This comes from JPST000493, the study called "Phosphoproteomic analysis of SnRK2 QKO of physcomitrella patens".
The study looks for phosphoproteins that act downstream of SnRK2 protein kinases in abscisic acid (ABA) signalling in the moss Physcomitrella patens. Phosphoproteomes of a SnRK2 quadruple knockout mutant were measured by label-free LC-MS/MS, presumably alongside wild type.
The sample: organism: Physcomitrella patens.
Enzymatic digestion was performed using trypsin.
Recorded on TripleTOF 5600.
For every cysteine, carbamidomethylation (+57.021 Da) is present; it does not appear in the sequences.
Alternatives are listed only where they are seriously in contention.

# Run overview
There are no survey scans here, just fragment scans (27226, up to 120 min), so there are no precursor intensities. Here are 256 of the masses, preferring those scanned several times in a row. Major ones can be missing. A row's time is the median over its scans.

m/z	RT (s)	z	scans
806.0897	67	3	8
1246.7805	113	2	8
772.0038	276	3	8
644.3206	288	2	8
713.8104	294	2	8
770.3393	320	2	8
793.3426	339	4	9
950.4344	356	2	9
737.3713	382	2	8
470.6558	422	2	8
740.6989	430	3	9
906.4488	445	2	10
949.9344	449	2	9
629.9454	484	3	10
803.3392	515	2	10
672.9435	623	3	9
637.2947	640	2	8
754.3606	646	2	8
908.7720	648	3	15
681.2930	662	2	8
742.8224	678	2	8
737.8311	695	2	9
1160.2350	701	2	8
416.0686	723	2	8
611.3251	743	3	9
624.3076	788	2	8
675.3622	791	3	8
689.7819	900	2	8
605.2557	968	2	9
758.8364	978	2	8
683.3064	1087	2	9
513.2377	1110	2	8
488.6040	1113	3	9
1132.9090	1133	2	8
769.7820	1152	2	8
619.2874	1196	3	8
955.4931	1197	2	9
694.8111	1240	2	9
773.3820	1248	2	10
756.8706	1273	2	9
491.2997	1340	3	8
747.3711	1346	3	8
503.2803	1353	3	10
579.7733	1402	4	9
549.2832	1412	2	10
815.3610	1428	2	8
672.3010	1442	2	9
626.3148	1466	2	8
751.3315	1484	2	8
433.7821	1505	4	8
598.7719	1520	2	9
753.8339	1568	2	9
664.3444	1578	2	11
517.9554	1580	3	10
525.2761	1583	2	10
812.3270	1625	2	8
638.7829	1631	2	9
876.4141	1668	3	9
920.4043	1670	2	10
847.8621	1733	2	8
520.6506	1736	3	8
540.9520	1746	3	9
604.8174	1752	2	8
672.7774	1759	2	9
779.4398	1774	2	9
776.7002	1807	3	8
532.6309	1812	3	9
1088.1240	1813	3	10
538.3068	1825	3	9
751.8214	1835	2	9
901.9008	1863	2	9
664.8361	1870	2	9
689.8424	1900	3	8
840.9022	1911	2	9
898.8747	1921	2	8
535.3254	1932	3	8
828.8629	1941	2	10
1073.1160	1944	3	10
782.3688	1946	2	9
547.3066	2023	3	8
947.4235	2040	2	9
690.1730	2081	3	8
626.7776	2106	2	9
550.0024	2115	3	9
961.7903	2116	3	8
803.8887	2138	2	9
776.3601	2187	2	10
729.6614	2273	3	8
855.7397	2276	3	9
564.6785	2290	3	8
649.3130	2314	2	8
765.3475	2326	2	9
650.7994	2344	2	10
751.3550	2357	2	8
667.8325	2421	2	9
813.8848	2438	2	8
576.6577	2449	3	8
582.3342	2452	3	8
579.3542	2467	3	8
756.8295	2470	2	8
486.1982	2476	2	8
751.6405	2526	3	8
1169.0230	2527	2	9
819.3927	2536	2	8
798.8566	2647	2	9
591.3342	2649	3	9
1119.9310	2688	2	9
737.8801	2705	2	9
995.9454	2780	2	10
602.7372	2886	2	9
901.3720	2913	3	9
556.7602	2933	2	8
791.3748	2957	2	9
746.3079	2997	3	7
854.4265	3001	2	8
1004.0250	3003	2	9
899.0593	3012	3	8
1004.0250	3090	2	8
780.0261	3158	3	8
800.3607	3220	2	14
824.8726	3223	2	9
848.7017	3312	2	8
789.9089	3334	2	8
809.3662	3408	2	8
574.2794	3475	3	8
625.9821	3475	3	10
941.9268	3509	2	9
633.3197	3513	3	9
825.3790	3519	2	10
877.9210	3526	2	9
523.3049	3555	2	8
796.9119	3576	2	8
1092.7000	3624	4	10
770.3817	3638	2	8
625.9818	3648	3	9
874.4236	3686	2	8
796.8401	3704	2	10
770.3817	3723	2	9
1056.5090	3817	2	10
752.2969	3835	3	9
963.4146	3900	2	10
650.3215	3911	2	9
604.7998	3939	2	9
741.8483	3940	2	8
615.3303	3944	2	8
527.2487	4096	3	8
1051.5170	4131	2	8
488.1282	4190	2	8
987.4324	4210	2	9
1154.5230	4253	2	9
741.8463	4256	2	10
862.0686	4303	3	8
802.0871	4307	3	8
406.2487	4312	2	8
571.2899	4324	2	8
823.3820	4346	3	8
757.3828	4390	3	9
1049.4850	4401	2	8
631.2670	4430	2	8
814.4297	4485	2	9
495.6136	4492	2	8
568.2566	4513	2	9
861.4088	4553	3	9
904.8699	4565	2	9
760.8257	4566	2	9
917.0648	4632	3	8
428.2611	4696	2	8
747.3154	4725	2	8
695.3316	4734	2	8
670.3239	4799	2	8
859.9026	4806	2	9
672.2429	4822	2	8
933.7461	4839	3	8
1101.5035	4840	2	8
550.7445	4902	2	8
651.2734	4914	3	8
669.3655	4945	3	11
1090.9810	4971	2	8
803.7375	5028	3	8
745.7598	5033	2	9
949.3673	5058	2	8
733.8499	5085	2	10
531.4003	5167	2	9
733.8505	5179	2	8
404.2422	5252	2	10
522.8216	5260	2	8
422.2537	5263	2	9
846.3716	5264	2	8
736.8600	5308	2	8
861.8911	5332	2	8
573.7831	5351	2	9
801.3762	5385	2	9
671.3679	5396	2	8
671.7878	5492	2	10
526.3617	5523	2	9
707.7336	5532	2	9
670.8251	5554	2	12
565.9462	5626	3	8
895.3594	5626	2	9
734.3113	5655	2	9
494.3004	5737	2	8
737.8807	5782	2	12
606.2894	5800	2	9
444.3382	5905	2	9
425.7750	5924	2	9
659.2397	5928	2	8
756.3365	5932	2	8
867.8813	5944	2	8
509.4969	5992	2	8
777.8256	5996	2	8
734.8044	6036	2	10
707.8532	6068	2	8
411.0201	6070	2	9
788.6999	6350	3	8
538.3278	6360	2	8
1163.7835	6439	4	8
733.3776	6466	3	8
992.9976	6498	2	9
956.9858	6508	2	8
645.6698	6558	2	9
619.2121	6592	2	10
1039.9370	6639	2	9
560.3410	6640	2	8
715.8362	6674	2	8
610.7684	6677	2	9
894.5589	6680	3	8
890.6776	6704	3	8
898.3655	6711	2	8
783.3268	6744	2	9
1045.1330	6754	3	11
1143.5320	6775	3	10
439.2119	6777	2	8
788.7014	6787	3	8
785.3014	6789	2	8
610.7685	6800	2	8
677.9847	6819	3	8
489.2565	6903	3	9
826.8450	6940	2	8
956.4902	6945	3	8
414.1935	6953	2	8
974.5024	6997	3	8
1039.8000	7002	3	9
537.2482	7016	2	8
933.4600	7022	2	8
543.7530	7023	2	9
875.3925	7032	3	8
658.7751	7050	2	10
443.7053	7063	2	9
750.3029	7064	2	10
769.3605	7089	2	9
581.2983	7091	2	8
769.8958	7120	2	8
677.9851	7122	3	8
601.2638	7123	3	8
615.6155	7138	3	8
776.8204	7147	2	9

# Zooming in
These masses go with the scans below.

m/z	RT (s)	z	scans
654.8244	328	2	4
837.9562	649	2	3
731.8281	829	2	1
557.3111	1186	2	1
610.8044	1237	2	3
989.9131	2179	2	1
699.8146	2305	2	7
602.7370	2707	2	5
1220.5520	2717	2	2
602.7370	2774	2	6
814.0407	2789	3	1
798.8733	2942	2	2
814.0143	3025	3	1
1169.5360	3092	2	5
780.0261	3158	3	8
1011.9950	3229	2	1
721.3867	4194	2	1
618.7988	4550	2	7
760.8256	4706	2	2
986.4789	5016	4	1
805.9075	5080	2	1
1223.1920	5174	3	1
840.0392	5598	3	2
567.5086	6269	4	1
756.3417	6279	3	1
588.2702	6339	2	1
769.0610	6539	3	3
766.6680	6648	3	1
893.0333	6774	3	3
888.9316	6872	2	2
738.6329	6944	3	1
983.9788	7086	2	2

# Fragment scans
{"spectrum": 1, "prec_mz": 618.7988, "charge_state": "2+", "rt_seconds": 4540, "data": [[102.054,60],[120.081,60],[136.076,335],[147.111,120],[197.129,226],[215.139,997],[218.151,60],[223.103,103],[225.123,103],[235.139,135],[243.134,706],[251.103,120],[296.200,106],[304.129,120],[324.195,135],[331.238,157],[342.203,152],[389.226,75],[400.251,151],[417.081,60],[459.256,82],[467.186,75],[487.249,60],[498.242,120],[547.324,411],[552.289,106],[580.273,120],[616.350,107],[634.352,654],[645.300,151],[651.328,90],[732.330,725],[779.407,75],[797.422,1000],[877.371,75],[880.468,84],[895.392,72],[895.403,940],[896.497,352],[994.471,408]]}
Potential peptides:
1. ELVYSFS[+79.9663]LAK, probability 0.99
Ions assigned: a1 = 102.05, imm(F) = 120.08, imm(Y) = 136.08, y1 = 147.11, a2 = 215.14, y2 = 218.15, b2-H2O = 225.12, b2 = 243.13, YS internal = 251.10, b3-H2O = 324.20, y3 = 331.24, b3 = 342.20, y4-H3PO4 = 400.25, b4-H2O = 487.25, y4 = 498.24, y5-H3PO4 = 547.32, y6-H3PO4 = 634.35, y5 = 645.30, y6 = 732.33, y7-H3PO4 = 797.42, y7-H2O = 877.37, y7 = 895.39, y8-H3PO4 = 896.50, y8 = 994.47

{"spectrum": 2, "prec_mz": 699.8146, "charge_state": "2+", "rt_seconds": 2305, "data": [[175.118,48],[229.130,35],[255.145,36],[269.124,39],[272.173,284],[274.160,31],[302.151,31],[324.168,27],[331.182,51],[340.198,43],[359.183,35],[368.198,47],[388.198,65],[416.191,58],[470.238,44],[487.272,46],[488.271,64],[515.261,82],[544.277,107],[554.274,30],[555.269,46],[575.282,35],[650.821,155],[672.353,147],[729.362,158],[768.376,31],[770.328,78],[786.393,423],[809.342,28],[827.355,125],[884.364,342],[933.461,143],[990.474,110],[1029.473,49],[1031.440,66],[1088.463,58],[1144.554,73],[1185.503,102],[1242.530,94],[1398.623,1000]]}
Potential peptides:
1. VGGPGFGGPSFS[+79.9663]PR, probability 0.95
Ions assigned: y1 = 175.12, y2-NH3 = 255.15, GGPG internal = 269.12, y2 = 272.17, PGF internal = 302.15, a5 = 340.20, b5 = 368.20, a6 = 487.27, y4-H3PO4 = 488.27, b6 = 515.26, y11-H3PO4++ = 544.28, b7-H2O = 554.27, y5-H3PO4 = 575.28, parent-H3PO4++ = 650.82, y6-H3PO4 = 672.35, y7-H3PO4 = 729.36, y6 = 770.33, y8-H3PO4 = 786.39, y7-H2O = 809.34, y7 = 827.36, y8 = 884.36, y9-H3PO4 = 933.46, y10-H3PO4 = 990.47, b12-H3PO4 = 1029.47, y9 = 1031.44, y10 = 1088.46, y12-H3PO4 = 1144.55, y11 = 1185.50, y12 = 1242.53, parent = 1398.62

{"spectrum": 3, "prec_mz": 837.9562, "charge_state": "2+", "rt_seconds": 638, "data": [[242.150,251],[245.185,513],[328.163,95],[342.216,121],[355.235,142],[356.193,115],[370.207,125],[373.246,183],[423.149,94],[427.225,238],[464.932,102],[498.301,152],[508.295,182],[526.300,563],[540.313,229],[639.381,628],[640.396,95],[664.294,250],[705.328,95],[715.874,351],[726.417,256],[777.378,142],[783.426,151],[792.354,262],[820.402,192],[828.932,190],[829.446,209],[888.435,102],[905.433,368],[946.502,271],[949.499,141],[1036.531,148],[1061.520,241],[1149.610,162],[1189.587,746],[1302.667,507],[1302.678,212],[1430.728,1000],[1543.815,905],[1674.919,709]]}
Potential peptides:
1. AVAGAGVLSGYDQLQIL, probability 0.99
Ions assigned: b3 = 242.15, y2 = 245.19, a5 = 342.22, y3-H2O = 355.24, b5 = 370.21, y3 = 373.25, SGYD internal = 423.15, b6 = 427.23, a7 = 498.30, b7-H2O = 508.30, b7 = 526.30, b8 = 639.38, b9 = 726.42, b10 = 783.43, parent-NH3++ = 829.45, b11 = 946.50, y8 = 949.50, y9 = 1036.53, b12 = 1061.52, y10 = 1149.61, b13 = 1189.59, b14 = 1302.67, b15 = 1430.73, b16 = 1543.82

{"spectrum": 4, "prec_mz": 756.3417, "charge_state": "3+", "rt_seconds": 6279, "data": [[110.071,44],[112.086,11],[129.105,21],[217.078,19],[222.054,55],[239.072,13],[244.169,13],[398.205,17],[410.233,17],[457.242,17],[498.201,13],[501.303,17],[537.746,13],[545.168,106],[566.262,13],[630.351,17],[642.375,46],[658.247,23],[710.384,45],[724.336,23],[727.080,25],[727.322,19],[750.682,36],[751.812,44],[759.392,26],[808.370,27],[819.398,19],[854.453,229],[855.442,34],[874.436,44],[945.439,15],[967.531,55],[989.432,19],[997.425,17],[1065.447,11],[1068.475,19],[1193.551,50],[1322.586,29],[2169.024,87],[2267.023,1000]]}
Potential peptides:
1. RVS[+79.9663]LTGNHEGFDDEETRPK, probability 0.60
2. RVSLT[+79.9663]GNHEGFDDEETRPK, probability 0.30
The doubt is over which residue is modified.
Ions assigned, assuming the first: imm(H) = 110.07, imm(R-NH3) = 112.09, y2 = 244.17, b9++ = 537.75, b10++ = 566.26, y5 = 630.35, b7-H3PO4 = 710.38, parent-NH3+++ = 750.68, y6 = 759.39, b7 = 808.37, y7 = 874.44, b8 = 945.44, y17-H2O++ = 997.43, y10 = 1193.55, y11 = 1322.59, parent = 2267.02

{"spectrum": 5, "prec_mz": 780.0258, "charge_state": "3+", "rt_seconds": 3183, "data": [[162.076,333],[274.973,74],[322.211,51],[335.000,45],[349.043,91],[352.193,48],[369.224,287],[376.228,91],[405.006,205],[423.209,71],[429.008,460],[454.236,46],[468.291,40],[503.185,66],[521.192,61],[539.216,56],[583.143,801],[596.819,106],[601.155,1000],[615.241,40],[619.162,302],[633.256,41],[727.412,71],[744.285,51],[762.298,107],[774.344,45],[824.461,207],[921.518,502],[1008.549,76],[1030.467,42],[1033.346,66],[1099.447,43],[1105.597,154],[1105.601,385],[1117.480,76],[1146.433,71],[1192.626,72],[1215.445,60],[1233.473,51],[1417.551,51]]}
Potential peptides:
1. S[+79.9663]SSSASALM[+15.9949]DLSPSPPTSAVPPR, probability 0.25
2. SSSS[+79.9663]ASALM[+15.9949]DLSPSPPTSAVPPR, probability 0.15
3. SSSSAS[+79.9663]ALM[+15.9949]DLSPSPPTSAVPPR, probability 0.15
4. SS[+79.9663]SSASALM[+15.9949]DLSPSPPTSAVPPR, probability 0.15
5. something else, probability 0.30
The doubt is over which residue is modified.
Ions assigned, assuming the first: y3-NH3 = 352.19, y3 = 369.22, y4 = 468.29, y12++ = 596.82, y7 = 727.41, parent-NH3+++ = 774.34, y8 = 824.46, y9 = 921.52, y10 = 1008.55, b10 = 1033.35, y11 = 1105.60, b11 = 1146.43, y12 = 1192.63, b12-H2O = 1215.45, b12 = 1233.47, b14 = 1417.55

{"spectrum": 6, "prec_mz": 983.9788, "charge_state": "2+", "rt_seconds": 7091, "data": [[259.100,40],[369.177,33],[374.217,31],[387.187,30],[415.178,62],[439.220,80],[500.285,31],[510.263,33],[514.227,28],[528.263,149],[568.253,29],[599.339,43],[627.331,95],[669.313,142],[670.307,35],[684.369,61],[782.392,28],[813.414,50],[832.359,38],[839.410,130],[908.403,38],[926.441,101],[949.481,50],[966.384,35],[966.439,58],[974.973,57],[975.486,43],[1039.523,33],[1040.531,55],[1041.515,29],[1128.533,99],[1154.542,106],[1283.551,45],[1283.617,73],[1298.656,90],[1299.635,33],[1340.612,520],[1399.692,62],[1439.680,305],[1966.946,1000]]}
Potential peptides:
1. GVEEIVGEDLSGLTEYEK, probability 0.99
Ions assigned: a4 = 387.19, b4 = 415.18, y3 = 439.22, b5-H2O = 510.26, b5 = 528.26, y4 = 568.25, a6 = 599.34, b6 = 627.33, y5 = 669.31, b7 = 684.37, y6 = 782.39, b8 = 813.41, y7 = 839.41, y8 = 926.44, parent-H2O++ = 974.97, y9 = 1039.52, b10 = 1041.52, b11 = 1128.53, y10 = 1154.54, y11 = 1283.62, b13 = 1298.66, y12 = 1340.61, b14 = 1399.69, y13 = 1439.68, parent = 1966.95

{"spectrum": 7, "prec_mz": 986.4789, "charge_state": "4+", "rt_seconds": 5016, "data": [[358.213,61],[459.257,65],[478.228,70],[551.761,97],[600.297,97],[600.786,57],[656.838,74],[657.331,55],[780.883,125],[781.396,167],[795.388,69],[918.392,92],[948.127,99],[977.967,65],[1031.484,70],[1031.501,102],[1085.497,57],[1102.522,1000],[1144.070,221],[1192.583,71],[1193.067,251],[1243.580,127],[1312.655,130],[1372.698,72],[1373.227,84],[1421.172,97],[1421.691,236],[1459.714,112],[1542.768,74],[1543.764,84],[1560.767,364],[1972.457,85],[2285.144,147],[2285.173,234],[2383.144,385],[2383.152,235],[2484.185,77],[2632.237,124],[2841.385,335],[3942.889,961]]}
Potential peptides:
1. FPGRDEESLAPIFTPPQSVTRPSPPGNGGIAGSFHS[+79.9663]R, probability 0.35
2. FPGRDEESLAPIFTPPQSVTRPSPPGNGGIAGS[+79.9663]FHSR, probability 0.25
3. something else, probability 0.40
The doubt is over which residue is modified.
Ions assigned, assuming the first: PIF internal = 358.21, PIFT internal = 459.26, b10++ = 551.76, b11++ = 600.30, b12++ = 656.84, b14++ = 780.88, b8 = 918.39, b9 = 1031.48, b10-NH3 = 1085.50, b10 = 1102.52, b12 = 1312.66, b26-NH3++ = 1372.70, y27++ = 1421.17, b13 = 1459.71, b14-H2O = 1542.77, b14-NH3 = 1543.76, b14 = 1560.77, y23-H3PO4 = 2285.14, y23 = 2383.14, y24 = 2484.19, y27 = 2841.39, parent = 3942.89

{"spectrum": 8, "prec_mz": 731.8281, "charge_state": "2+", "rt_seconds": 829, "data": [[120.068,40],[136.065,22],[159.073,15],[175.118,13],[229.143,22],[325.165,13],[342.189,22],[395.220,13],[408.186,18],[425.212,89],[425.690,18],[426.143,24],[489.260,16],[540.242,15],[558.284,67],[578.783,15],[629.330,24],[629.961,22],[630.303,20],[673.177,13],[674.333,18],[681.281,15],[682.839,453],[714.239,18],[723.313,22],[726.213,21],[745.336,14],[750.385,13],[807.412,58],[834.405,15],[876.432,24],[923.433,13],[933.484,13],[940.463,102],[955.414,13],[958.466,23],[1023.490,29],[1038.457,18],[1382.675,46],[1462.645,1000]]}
Potential peptides:
1. ANRFS[+79.9663]GPLDYSR, probability 0.99
Ions assigned: y1 = 175.12, b3-NH3 = 325.17, b3 = 342.19, y3-NH3 = 408.19, y3 = 425.21, b4 = 489.26, y4 = 540.24, b5-H3PO4 = 558.28, parent-H3PO4++ = 682.84, parent-NH3++ = 723.31, y6 = 750.39, y7 = 807.41, y8-H3PO4 = 876.43, b9-H3PO4 = 940.46, y9-H3PO4 = 1023.49, b9 = 1038.46, parent = 1462.65

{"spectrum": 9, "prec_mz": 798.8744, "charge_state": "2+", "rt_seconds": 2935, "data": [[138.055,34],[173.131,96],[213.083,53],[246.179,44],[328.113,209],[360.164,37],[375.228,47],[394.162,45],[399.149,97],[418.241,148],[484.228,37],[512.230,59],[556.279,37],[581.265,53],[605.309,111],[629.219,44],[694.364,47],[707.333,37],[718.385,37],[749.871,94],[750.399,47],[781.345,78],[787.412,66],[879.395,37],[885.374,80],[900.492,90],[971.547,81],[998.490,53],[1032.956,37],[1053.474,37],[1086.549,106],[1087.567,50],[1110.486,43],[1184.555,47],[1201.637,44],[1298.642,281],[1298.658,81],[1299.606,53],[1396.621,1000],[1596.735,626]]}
Potential peptides:
1. TVPDDAIS[+79.9663]ITEEVK, probability 0.98
Ions assigned: a2 = 173.13, y2 = 246.18, PDD internal = 328.11, y3 = 375.23, PDDA internal = 399.15, PDDAI internal = 512.23, b6-H2O = 581.27, y5 = 605.31, y6 = 718.39, parent-H3PO4++ = 749.87, y7-H3PO4 = 787.41, y8-H3PO4 = 900.49, y9-H3PO4 = 971.55, y8 = 998.49, y10-H3PO4 = 1086.55, y10 = 1184.56, y12-H3PO4 = 1298.64, y12 = 1396.62, parent = 1596.74

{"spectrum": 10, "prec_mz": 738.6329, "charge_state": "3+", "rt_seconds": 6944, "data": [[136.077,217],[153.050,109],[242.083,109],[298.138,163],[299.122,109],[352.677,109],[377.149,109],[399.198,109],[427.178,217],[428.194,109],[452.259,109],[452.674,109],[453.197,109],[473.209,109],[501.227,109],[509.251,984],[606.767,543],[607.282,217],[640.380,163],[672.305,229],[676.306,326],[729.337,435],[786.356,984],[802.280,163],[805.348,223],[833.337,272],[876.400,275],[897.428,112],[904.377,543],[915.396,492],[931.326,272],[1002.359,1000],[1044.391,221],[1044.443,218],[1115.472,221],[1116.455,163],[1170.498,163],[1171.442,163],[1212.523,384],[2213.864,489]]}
Potential peptides:
1. S[+79.9663]RYGEEEAPAEEGGYGGYGR, probability 0.98
Ions assigned: imm(Y) = 136.08, EAP internal = 298.14, b9-H3PO4++ = 501.23, y5 = 509.25, y12++ = 606.77, y6 = 672.31, y7 = 729.34, y8 = 786.36, b6 = 802.28, b7-H3PO4 = 833.34, b8-H3PO4 = 904.38, y9 = 915.40, b7 = 931.33, b8 = 1002.36, y10 = 1044.44, y11 = 1115.47, y12 = 1212.52

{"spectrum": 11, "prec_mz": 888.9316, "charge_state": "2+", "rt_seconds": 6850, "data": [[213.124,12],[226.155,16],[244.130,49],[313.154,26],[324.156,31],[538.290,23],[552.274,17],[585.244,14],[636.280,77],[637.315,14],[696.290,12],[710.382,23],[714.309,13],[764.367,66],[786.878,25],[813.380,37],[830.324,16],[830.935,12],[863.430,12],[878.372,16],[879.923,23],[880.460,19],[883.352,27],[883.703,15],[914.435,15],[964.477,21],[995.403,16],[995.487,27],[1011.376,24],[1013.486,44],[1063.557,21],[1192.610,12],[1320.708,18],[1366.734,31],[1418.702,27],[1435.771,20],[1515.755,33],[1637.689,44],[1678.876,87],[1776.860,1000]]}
Potential peptides:
1. FGGPPEEVTVKPKS[+79.9663]PQ, probability 0.99
Ions assigned: y2 = 244.13, y3-H3PO4 = 313.15, PPE internal = 324.16, y5-H3PO4 = 538.29, y5 = 636.28, b7-H2O = 696.29, b7 = 714.31, y6 = 764.37, y14++ = 786.88, b8 = 813.38, y7 = 863.43, parent-H2O++ = 879.92, b9 = 914.44, y8 = 964.48, b10-H2O = 995.49, b10 = 1013.49, y9 = 1063.56, y10 = 1192.61, y12-H3PO4 = 1320.71, b13 = 1366.73, y12 = 1418.70, b14-H3PO4 = 1435.77, y13 = 1515.76, parent = 1776.86

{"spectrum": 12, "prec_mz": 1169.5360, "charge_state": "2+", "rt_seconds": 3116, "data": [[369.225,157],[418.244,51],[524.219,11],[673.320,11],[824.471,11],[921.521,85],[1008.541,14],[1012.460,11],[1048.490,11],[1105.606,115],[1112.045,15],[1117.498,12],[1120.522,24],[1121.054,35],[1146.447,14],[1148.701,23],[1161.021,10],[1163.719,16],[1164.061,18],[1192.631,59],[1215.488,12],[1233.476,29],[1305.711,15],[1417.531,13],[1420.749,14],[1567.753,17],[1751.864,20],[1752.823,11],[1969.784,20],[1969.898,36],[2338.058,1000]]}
Potential peptides:
1. S[+79.9663]SSSASALM[+15.9949]DLSPSPPTSAVPPR, probability 0.25
2. SSSSAS[+79.9663]ALM[+15.9949]DLSPSPPTSAVPPR, probability 0.20
3. SSSS[+79.9663]ASALM[+15.9949]DLSPSPPTSAVPPR, probability 0.15
4. SSS[+79.9663]SASALM[+15.9949]DLSPSPPTSAVPPR, probability 0.15
5. something else, probability 0.25
The doubt is over which residue is modified.
Ions assigned, assuming the first: y3 = 369.23, b8-H3PO4 = 673.32, y8 = 824.47, y9 = 921.52, y10 = 1008.54, y11 = 1105.61, b11 = 1146.45, parent-NH3++ = 1161.02, y12 = 1192.63, b12 = 1233.48, y13 = 1305.71, b14 = 1417.53, y14 = 1420.75, y15 = 1567.75, parent = 2338.06

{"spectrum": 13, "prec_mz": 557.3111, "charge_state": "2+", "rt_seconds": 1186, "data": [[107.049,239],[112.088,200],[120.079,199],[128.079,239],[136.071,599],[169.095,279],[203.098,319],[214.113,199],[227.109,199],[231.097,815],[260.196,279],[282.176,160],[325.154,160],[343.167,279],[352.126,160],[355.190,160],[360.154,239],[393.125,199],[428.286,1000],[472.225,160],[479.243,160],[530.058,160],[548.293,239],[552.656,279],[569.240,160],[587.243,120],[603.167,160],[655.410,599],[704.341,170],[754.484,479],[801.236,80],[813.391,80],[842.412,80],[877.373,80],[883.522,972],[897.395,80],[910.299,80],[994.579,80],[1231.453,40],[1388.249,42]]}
Potential peptides:
1. TEEVNLPAIK, probability 0.99
Ions assigned: PA internal = 169.10, b2 = 231.10, y2 = 260.20, y4 = 428.29, y6 = 655.41, y7 = 754.48, y8 = 883.52

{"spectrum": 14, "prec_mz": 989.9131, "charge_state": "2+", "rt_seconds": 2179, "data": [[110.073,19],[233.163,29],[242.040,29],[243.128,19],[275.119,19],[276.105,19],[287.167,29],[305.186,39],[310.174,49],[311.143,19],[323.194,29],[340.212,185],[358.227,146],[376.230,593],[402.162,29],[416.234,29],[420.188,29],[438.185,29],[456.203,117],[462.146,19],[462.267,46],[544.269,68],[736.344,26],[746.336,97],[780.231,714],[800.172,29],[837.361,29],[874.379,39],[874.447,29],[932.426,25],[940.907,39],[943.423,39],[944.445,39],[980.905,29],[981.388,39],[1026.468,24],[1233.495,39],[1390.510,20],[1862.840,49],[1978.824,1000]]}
Potential peptides:
1. FLEAQM[+15.9949]TTS[+79.9663]GASDSFYK, probability 0.65
2. FLEAQM[+15.9949]TT[+79.9663]SGASDSFYK, probability 0.20
3. FLEAQM[+15.9949]T[+79.9663]TSGASDSFYK, probability 0.05
The doubt is over which residue is modified.
Ions assigned, assuming the first: a2 = 233.16, y2 = 310.17, y4 = 544.27, b6 = 736.34, y6 = 746.34, b7 = 837.36, y8 = 874.38, parent-H3PO4++ = 940.91, y9-H3PO4 = 943.42, parent-H2O++ = 980.91, parent-NH3++ = 981.39, b11 = 1233.50, y12 = 1390.51

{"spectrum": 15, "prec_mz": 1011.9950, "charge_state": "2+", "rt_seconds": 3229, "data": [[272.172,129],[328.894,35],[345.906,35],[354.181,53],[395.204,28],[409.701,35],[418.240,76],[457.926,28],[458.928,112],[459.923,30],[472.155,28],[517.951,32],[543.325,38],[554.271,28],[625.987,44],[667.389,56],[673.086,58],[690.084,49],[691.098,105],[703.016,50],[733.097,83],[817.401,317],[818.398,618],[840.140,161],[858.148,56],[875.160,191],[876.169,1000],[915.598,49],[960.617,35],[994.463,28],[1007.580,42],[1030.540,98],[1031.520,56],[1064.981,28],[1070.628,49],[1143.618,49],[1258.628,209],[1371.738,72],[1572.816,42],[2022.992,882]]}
Potential peptides:
1. VNSAS[+79.9663]LIDINSGTGATAVPR, probability 0.55
2. VNS[+79.9663]ASLIDINSGTGATAVPR, probability 0.35
The doubt is over which residue is modified.
Ions assigned, assuming the first: y2 = 272.17, b4-H2O = 354.18, y5 = 543.33, b7-H3PO4 = 667.39, y16-H2O++ = 817.40, y11 = 1030.54, y12 = 1143.62, y13 = 1258.63, y14 = 1371.74, parent = 2022.99

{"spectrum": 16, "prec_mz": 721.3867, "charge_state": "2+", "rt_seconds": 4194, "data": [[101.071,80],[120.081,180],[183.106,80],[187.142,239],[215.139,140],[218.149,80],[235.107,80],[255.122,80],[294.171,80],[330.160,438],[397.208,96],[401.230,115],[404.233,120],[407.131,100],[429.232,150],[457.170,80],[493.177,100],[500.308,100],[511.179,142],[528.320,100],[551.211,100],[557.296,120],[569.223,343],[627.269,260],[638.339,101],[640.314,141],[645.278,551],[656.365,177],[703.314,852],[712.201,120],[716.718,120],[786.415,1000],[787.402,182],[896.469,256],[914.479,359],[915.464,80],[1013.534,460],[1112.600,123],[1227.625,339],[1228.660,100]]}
Potential peptides:
1. TLDVVQPVADWAK, probability 0.99
Ions assigned: imm(Q) = 101.07, a2 = 187.14, b2 = 215.14, y2 = 218.15, b3 = 330.16, y3 = 404.23, b4 = 429.23, b6-H2O = 638.34, b6 = 656.37, y7 = 786.42, y8-H2O = 896.47, y8 = 914.48, y9 = 1013.53, y10 = 1112.60, y11 = 1227.63

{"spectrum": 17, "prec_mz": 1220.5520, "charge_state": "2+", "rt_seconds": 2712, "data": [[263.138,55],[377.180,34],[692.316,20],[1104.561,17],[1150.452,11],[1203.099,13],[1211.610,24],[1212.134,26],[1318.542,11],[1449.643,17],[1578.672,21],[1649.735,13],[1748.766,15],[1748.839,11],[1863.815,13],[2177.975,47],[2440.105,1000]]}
Potential peptides:
1. GHSYSEM[+15.9949]VNESVIEAVDSLNPF, probability 0.85
2. something else, probability 0.15
Ions assigned: y2 = 263.14, y3 = 377.18, y6 = 692.32, y10 = 1104.56, b10 = 1150.45, b12-H2O = 1318.54, b13 = 1449.64, b14 = 1578.67, b15 = 1649.74, b16 = 1748.77, b17 = 1863.82, b20 = 2177.98, parent = 2440.11

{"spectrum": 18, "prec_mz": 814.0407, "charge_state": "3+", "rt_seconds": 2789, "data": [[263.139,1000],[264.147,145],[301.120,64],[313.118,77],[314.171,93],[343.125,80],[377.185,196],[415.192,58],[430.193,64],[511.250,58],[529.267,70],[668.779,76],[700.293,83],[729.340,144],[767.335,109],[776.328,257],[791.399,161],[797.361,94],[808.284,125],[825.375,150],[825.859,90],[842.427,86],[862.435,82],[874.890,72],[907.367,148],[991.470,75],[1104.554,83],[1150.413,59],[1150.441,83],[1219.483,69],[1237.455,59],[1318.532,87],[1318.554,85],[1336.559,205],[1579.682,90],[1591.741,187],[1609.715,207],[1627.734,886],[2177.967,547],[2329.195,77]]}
Same neutral mass as scan 17, at another charge. The peaks in common include that scan's b10, b20, y2, y3 and y10.
Potential peptides:
1. GHSYSEM[+15.9949]VNESVIEAVDSLNPF, probability 0.95
2. GH[+15.9949]SYSEMVNESVIEAVDSLNPF, probability 0.05
The doubt is over which residue is modified.
Ions assigned, assuming the first: y2 = 263.14, IEA internal = 314.17, y3 = 377.19, VNES internal = 430.19, b12++ = 668.78, y7 = 791.40, b7 = 808.28, b15++ = 825.38, y8 = 862.44, b16++ = 874.89, b8 = 907.37, y9 = 991.47, y10 = 1104.55, b10 = 1150.44, b11-H2O = 1219.48, b11 = 1237.46, b12-H2O = 1318.53, b12 = 1336.56, b20 = 2177.97

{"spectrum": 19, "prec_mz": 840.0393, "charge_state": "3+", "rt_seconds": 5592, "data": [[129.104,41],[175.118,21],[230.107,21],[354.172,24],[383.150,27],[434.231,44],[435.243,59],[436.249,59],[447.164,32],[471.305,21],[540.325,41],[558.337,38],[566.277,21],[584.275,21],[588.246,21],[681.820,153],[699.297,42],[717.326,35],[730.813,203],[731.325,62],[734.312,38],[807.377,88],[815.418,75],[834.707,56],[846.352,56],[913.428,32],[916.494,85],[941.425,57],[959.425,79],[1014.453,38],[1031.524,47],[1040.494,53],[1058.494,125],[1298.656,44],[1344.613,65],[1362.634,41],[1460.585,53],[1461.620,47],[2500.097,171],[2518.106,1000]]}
Potential peptides:
1. ENKTEDEIVPSM[+15.9949]DTQESS[+79.9663]VKR, probability 0.70
2. ENKTEDEIVPSM[+15.9949]DTQES[+79.9663]SVKR, probability 0.15
The doubt is over which residue is modified.
Ions assigned, assuming the first: y1 = 175.12, b3-H2O = 354.17, y4-H3PO4 = 471.31, y5-H3PO4 = 558.34, b5-H2O = 584.28, y12-H3PO4++ = 681.82, b6-H2O = 699.30, y12++ = 730.81, parent-H3PO4+++ = 807.38, y7-H3PO4 = 815.42, b7 = 846.35, y7 = 913.43, y8-H3PO4 = 916.49, b8-H2O = 941.43, b8 = 959.43, y8 = 1014.45, y9-H3PO4 = 1031.52, b9-H2O = 1040.49, b9 = 1058.49, y12-H3PO4 = 1362.63, y12 = 1460.59

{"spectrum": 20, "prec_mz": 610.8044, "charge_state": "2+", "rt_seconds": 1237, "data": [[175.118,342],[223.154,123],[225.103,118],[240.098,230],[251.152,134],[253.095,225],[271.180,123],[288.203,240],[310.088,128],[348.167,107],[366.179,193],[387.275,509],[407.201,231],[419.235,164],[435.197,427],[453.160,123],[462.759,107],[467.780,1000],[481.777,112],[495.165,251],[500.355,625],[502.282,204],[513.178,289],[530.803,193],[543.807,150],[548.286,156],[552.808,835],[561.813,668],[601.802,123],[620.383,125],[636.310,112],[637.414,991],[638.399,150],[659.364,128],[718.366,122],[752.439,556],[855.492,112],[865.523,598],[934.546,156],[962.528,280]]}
Potential peptides:
1. TSS[+79.9663]LDHIVLR, probability 0.95
Ions assigned: y1 = 175.12, HI-CO internal = 223.15, HI internal = 251.15, DH internal = 253.10, y2-NH3 = 271.18, y2 = 288.20, LDH internal = 366.18, y3 = 387.28, y8-H3PO4++ = 467.78, y4 = 500.36, parent-H3PO4++ = 561.81, parent-H2O++ = 601.80, y5-NH3 = 620.38, y5 = 637.41, y6 = 752.44, y7 = 865.52, y8-H3PO4 = 934.55

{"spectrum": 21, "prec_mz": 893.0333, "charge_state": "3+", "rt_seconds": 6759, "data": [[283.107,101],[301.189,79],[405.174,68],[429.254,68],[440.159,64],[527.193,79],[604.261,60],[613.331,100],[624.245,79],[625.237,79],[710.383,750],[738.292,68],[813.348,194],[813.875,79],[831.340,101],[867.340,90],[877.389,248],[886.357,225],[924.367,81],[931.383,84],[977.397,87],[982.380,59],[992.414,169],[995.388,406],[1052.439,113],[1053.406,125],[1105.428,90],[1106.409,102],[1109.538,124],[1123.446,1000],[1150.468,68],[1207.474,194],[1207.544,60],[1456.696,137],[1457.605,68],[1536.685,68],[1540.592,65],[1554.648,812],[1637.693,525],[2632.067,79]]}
Potential peptides:
1. M[+15.9949]YQGGAGGGEGAAPSYGGTDS[+79.9663]PPSGAGPK, probability 0.98
Ions assigned: a2 = 283.11, y3 = 301.19, y5 = 429.25, y13++ = 604.26, y7 = 613.33, b6 = 624.25, y8 = 710.38, b8 = 738.29, y17++ = 813.35, y9 = 877.39, b10 = 924.37, y10 = 992.41, b13-H2O = 1105.43, b13-NH3 = 1106.41, y13-H3PO4 = 1109.54, b13 = 1123.45, y12 = 1150.47, y16-H3PO4 = 1456.70, y15 = 1457.61, y16 = 1554.65

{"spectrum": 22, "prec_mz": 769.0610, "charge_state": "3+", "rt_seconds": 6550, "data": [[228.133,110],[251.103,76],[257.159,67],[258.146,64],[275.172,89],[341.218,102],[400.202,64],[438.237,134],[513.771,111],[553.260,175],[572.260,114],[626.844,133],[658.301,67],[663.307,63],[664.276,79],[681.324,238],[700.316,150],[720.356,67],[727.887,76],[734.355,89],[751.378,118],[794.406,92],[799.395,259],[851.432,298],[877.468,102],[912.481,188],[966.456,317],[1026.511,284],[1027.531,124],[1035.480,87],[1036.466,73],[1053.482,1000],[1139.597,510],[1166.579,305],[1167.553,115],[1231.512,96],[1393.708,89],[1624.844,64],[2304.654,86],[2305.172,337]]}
Potential peptides:
1. KQEGEQVLNLLSDGLQDYQK, probability 0.99
Ions assigned: QV internal = 228.13, b2 = 257.16, y2-NH3 = 258.15, y2 = 275.17, QVL internal = 341.22, b7++ = 400.20, y3 = 438.24, b9++ = 513.77, y4 = 553.26, b5 = 572.26, b11++ = 626.84, y5-H2O = 663.31, y5 = 681.32, b6 = 700.32, b13++ = 727.89, y6 = 794.41, b7 = 799.40, y7 = 851.43, b8 = 912.48, y8 = 966.46, b9 = 1026.51, y9-H2O = 1035.48, y9-NH3 = 1036.47, y9 = 1053.48, b10 = 1139.60, y10 = 1166.58, y12 = 1393.71, b15 = 1624.84, parent = 2305.17

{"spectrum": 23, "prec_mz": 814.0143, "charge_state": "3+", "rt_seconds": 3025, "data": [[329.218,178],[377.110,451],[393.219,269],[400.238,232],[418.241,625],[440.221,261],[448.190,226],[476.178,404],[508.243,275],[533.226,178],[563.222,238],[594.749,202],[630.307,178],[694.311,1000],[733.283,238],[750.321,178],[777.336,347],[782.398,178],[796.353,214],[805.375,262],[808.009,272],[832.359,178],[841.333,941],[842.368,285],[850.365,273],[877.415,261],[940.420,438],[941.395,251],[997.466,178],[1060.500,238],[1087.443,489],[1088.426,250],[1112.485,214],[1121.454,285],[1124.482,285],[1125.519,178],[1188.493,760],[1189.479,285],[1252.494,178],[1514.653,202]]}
Potential peptides:
1. CTDVSSTVDSSLTMVM[+31.9898]GEDM[+15.9949]VK, probability 0.20
2. CTDVSSTVDSSLTM[+31.9898]VMGEDM[+15.9949]VK, probability 0.20
3. something else, probability 0.60
The doubt is over which residue is modified.
Ions assigned, assuming the first: y3-CH4SO = 329.22, b3 = 377.11, y3 = 393.22, b4 = 476.18, y4 = 508.24, b5 = 563.22, y10++ = 594.75, y6-CH4SO = 630.31, y6 = 694.31, b7-H2O = 733.28, parent-H2O+++ = 808.01, b8-H2O = 832.36, b8 = 850.37, y9 = 1087.44, b11-H2O = 1121.45, y10 = 1188.49

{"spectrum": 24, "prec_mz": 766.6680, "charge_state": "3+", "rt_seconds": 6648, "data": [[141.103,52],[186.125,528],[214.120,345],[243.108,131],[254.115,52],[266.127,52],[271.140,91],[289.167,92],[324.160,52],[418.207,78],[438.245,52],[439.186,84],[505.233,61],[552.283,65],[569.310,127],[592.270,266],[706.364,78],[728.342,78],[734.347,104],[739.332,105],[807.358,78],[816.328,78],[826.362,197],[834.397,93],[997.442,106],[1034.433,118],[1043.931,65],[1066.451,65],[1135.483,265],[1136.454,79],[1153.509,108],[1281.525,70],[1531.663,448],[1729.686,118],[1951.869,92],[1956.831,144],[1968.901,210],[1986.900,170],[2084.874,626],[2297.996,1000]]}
Potential peptides:
1. NVGANIVNHQSS[+79.9663]GNSFSSENR, probability 0.80
2. NVGANIVNHQS[+79.9663]SGNSFSSENR, probability 0.20
The doubt is over which residue is modified.
Ions assigned, assuming the first: a2 = 186.13, b2 = 214.12, GAN internal = 243.11, b3-NH3 = 254.12, HQ internal = 266.13, b3 = 271.14, y2 = 289.17, b4-H2O = 324.16, y3 = 418.21, b5-NH3 = 439.19, y4 = 505.23, b6-NH3 = 552.28, b6 = 569.31, y5 = 592.27, y6 = 739.33, y7 = 826.36, y9 = 997.44, y19-NH3++ = 1034.43, y10-H3PO4 = 1066.45, y11-H3PO4 = 1153.51, y12-H3PO4 = 1281.53, y15 = 1729.69, y17 = 1956.83, y19-H3PO4 = 1986.90, y19 = 2084.87, parent = 2298.00

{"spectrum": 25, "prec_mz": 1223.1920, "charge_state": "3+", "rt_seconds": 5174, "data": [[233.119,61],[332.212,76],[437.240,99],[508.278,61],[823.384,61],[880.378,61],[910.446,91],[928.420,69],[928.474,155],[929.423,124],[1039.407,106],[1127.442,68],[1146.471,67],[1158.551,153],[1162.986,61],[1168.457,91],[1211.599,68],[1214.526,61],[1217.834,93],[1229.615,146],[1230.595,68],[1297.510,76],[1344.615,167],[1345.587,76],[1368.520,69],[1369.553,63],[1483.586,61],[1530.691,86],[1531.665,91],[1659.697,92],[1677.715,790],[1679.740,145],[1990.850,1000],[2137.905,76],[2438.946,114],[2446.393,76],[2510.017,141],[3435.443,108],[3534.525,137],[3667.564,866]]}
Potential peptides:
1. LGLSIDDDVTEADADM[+15.9949]PPLEADAEEEGSKM[+15.9949]EEVD, probability 0.90
Ions assigned: PPLE internal = 437.24, PPLEA internal = 508.28, b9-H2O = 910.45, b9 = 928.47, y9 = 1039.41, b11 = 1158.55, y10 = 1168.46, b12-H2O = 1211.60, y11 = 1297.51, b13 = 1344.62, y12 = 1368.52, y13 = 1483.59, b15 = 1530.69, b16-H2O = 1659.70, b16 = 1677.72, y18 = 1990.85, y19 = 2137.91, y22 = 2438.95, y23 = 2510.02, b32 = 3435.44, b33 = 3534.53, parent = 3667.56

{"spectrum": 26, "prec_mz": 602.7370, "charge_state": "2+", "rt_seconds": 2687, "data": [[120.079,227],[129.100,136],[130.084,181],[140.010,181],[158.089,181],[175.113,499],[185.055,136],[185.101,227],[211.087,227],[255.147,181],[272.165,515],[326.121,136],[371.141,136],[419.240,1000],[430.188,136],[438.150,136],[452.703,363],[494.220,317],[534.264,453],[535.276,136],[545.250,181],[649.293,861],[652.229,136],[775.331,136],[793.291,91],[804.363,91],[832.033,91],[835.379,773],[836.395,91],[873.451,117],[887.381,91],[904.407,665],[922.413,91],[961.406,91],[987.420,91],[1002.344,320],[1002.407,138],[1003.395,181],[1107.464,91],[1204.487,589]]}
Potential peptides:
1. TTS[+79.9663]WDDFPR, probability 0.60
2. T[+79.9663]TSWDDFPR, probability 0.25
3. TT[+79.9663]SWDDFPR, probability 0.10
The doubt is over which residue is modified.
Ions assigned, assuming the first: imm(F) = 120.08, y2-NH3 = 255.15, y3 = 419.24, y7-H3PO4++ = 452.70, y4 = 534.26, y5 = 649.29, y6 = 835.38, y7-H3PO4 = 904.41

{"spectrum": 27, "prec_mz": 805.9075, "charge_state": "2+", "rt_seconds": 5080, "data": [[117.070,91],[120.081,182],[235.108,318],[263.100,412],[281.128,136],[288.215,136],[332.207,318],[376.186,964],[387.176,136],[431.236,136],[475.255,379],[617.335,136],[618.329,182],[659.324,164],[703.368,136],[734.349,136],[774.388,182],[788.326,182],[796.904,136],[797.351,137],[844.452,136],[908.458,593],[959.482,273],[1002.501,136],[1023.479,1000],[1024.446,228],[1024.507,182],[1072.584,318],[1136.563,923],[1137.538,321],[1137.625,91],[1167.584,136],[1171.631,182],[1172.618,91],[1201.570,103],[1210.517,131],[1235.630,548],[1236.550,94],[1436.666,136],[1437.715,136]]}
Potential peptides:
1. DFIVIDGSM[+15.9949]SELIR, probability 0.90
Ions assigned: imm(F) = 120.08, a2 = 235.11, b2 = 263.10, b3 = 376.19, b4 = 475.26, b6 = 703.37, parent-H2O++ = 796.90, y8-CH4SO = 844.45, y8 = 908.46, y9-CH4SO = 959.48, y9 = 1023.48, y10 = 1136.56, y11-CH4SO = 1171.63, b11 = 1210.52, y11 = 1235.63

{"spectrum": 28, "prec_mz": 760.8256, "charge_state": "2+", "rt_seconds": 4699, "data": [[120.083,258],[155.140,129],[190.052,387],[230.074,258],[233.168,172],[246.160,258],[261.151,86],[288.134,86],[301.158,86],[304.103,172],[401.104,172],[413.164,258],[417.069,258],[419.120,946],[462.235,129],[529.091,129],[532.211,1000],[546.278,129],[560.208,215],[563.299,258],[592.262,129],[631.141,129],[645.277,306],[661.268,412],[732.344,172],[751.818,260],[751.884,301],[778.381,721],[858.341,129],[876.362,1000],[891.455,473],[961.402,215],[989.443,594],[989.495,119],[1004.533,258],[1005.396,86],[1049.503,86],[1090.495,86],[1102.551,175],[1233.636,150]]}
Potential peptides:
1. [+42.0106]-M[+15.9949]NDLLSQTFS[+79.9663]AR, probability 0.85
2. [+42.0106]-M[+15.9949]NDLLSQT[+79.9663]FSAR, probability 0.10
The doubt is over which residue is modified.
Ions assigned, assuming the first: imm(F) = 120.08, b1 = 190.05, y2 = 246.16, b3 = 419.12, b4 = 532.21, y5-H3PO4 = 563.30, y5 = 661.27, parent-H2O++ = 751.82, y7-H3PO4 = 778.38, y7-H2O = 858.34, y7 = 876.36, y8-H3PO4 = 891.46, y8 = 989.44, y9-H3PO4 = 1004.53, b9-H2O = 1090.50, y9 = 1102.55, y11-H3PO4 = 1233.64

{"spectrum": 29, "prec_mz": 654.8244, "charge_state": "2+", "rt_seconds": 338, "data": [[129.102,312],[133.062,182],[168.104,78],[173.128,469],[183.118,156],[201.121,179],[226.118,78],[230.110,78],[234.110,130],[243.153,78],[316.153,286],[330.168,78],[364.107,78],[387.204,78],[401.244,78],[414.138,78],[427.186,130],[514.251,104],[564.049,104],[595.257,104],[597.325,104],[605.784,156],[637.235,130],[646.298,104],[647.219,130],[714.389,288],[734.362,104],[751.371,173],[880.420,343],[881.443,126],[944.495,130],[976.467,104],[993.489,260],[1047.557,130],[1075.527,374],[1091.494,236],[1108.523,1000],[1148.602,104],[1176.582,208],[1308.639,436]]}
Potential peptides:
1. SLDIERPTYTN, probability 0.99
Ions assigned: y1 = 133.06, a2 = 173.13, b2 = 201.12, y2 = 234.11, b3 = 316.15, b6 = 714.39, y6 = 751.37, y7 = 880.42, y8-NH3 = 976.47, y8 = 993.49, b9 = 1075.53, y9-NH3 = 1091.49, y9 = 1108.52, b10 = 1176.58, parent = 1308.64

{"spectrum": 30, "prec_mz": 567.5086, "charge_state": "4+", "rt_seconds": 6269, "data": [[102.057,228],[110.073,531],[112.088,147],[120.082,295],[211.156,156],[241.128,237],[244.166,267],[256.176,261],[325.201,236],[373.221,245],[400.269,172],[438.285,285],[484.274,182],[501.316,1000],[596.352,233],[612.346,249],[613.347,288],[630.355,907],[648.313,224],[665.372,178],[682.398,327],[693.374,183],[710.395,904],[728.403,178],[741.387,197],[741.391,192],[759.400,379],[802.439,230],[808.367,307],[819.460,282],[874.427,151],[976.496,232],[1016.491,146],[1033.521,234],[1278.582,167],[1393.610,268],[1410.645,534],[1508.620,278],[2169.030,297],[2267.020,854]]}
Potential peptides:
1. RVS[+79.9663]LTGNHEGFDDEETRPK, probability 0.95
Ions assigned: imm(H) = 110.07, imm(R-NH3) = 112.09, imm(F) = 120.08, y2 = 244.17, b2 = 256.18, b3-H3PO4 = 325.20, y3 = 400.27, b4-H3PO4 = 438.29, y4 = 501.32, b6-H3PO4 = 596.35, y5-H2O = 612.35, y5 = 630.36, b12-H3PO4++ = 648.31, b7-H3PO4 = 710.40, y6-H2O = 741.39, y6 = 759.40, b7 = 808.37, y7 = 874.43, b9-H3PO4 = 976.50, b10-H3PO4 = 1033.52, b11 = 1278.58, b12 = 1393.61, b13-H3PO4 = 1410.65, b13 = 1508.62, parent = 2267.02

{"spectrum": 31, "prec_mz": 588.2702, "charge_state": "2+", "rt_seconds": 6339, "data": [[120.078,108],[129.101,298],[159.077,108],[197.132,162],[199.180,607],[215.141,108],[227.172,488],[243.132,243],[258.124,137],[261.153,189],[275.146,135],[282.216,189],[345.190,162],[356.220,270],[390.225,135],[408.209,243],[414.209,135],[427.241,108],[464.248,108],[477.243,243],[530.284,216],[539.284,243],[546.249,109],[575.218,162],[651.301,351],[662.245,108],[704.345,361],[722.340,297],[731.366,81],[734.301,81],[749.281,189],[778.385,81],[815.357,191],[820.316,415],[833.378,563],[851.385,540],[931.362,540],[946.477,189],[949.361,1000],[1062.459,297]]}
Potential peptides:
1. ILEASSS[+79.9663]FKGG, probability 0.98
Ions assigned: imm(F) = 120.08, a2 = 199.18, b2 = 227.17, LE internal = 243.13, y3 = 261.15, b3 = 356.22, y5-H3PO4 = 477.24, parent-H3PO4++ = 539.28, y5 = 575.22, y7-H3PO4 = 651.30, y6 = 662.25, y8-H3PO4 = 722.34, y7 = 749.28, y8 = 820.32, y9-H3PO4 = 851.39, y9-H2O = 931.36, y9 = 949.36, y10 = 1062.46

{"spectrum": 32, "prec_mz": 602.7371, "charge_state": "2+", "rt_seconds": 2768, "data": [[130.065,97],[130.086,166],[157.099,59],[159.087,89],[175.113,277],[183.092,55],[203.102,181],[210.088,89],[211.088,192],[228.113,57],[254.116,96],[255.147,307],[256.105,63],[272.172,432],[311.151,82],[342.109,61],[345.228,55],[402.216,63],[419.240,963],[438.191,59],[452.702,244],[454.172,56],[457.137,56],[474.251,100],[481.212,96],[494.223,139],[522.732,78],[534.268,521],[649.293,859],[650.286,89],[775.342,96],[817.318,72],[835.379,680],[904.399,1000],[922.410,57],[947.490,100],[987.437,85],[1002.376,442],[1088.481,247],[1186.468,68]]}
Potential peptides:
1. TTS[+79.9663]WDDFPR, probability 0.99
Ions assigned: b2 = 203.10, y2-NH3 = 255.15, y2 = 272.17, a3 = 342.11, y3-NH3 = 402.22, y3 = 419.24, y7-H3PO4++ = 452.70, y4 = 534.27, y5 = 649.29, y6 = 835.38, y7-H3PO4 = 904.40, y7 = 1002.38

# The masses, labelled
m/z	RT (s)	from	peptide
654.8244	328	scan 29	SLDIERPTYTN
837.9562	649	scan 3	AVAGAGVLSGYDQLQIL
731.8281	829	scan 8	ANRFS[+79.9663]GPLDYSR
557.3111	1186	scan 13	TEEVNLPAIK
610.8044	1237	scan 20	TSS[+79.9663]LDHIVLR
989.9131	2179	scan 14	FLEAQM[+15.9949]TTS[+79.9663]GASDSFYK (site uncertain)
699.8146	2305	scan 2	VGGPGFGGPSFS[+79.9663]PR
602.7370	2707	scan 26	TTS[+79.9663]WDDFPR (site uncertain)
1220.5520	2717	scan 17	GHSYSEM[+15.9949]VNESVIEAVDSLNPF
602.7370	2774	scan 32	TTS[+79.9663]WDDFPR
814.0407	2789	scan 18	GHSYSEM[+15.9949]VNESVIEAVDSLNPF (site uncertain)
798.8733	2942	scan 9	TVPDDAIS[+79.9663]ITEEVK
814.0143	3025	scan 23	CTDVSSTVDSSLTMVM[+31.9898]GEDM[+15.9949]VK (only a guess)
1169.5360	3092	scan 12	S[+79.9663]SSSASALM[+15.9949]DLSPSPPTSAVPPR (only a guess)
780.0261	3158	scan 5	S[+79.9663]SSSASALM[+15.9949]DLSPSPPTSAVPPR (only a guess)
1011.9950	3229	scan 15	VNSAS[+79.9663]LIDINSGTGATAVPR (site uncertain)
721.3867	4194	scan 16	TLDVVQPVADWAK
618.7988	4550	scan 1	ELVYSFS[+79.9663]LAK
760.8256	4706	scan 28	[+42.0106]-M[+15.9949]NDLLSQTFS[+79.9663]AR (site uncertain)
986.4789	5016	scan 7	FPGRDEESLAPIFTPPQSVTRPSPPGNGGIAGSFHS[+79.9663]R (only a guess)
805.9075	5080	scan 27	DFIVIDGSM[+15.9949]SELIR
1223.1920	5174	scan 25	LGLSIDDDVTEADADM[+15.9949]PPLEADAEEEGSKM[+15.9949]EEVD
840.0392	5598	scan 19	ENKTEDEIVPSM[+15.9949]DTQESS[+79.9663]VKR (site uncertain)
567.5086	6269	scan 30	RVS[+79.9663]LTGNHEGFDDEETRPK
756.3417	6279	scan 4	RVS[+79.9663]LTGNHEGFDDEETRPK (site uncertain)
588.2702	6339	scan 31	ILEASSS[+79.9663]FKGG
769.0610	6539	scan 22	KQEGEQVLNLLSDGLQDYQK
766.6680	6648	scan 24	NVGANIVNHQSS[+79.9663]GNSFSSENR (site uncertain)
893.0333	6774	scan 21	M[+15.9949]YQGGAGGGEGAAPSYGGTDS[+79.9663]PPSGAGPK
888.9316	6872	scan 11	FGGPPEEVTVKPKS[+79.9663]PQ
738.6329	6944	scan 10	S[+79.9663]RYGEEEAPAEEGGYGGYGR
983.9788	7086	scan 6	GVEEIVGEDLSGLTEYEK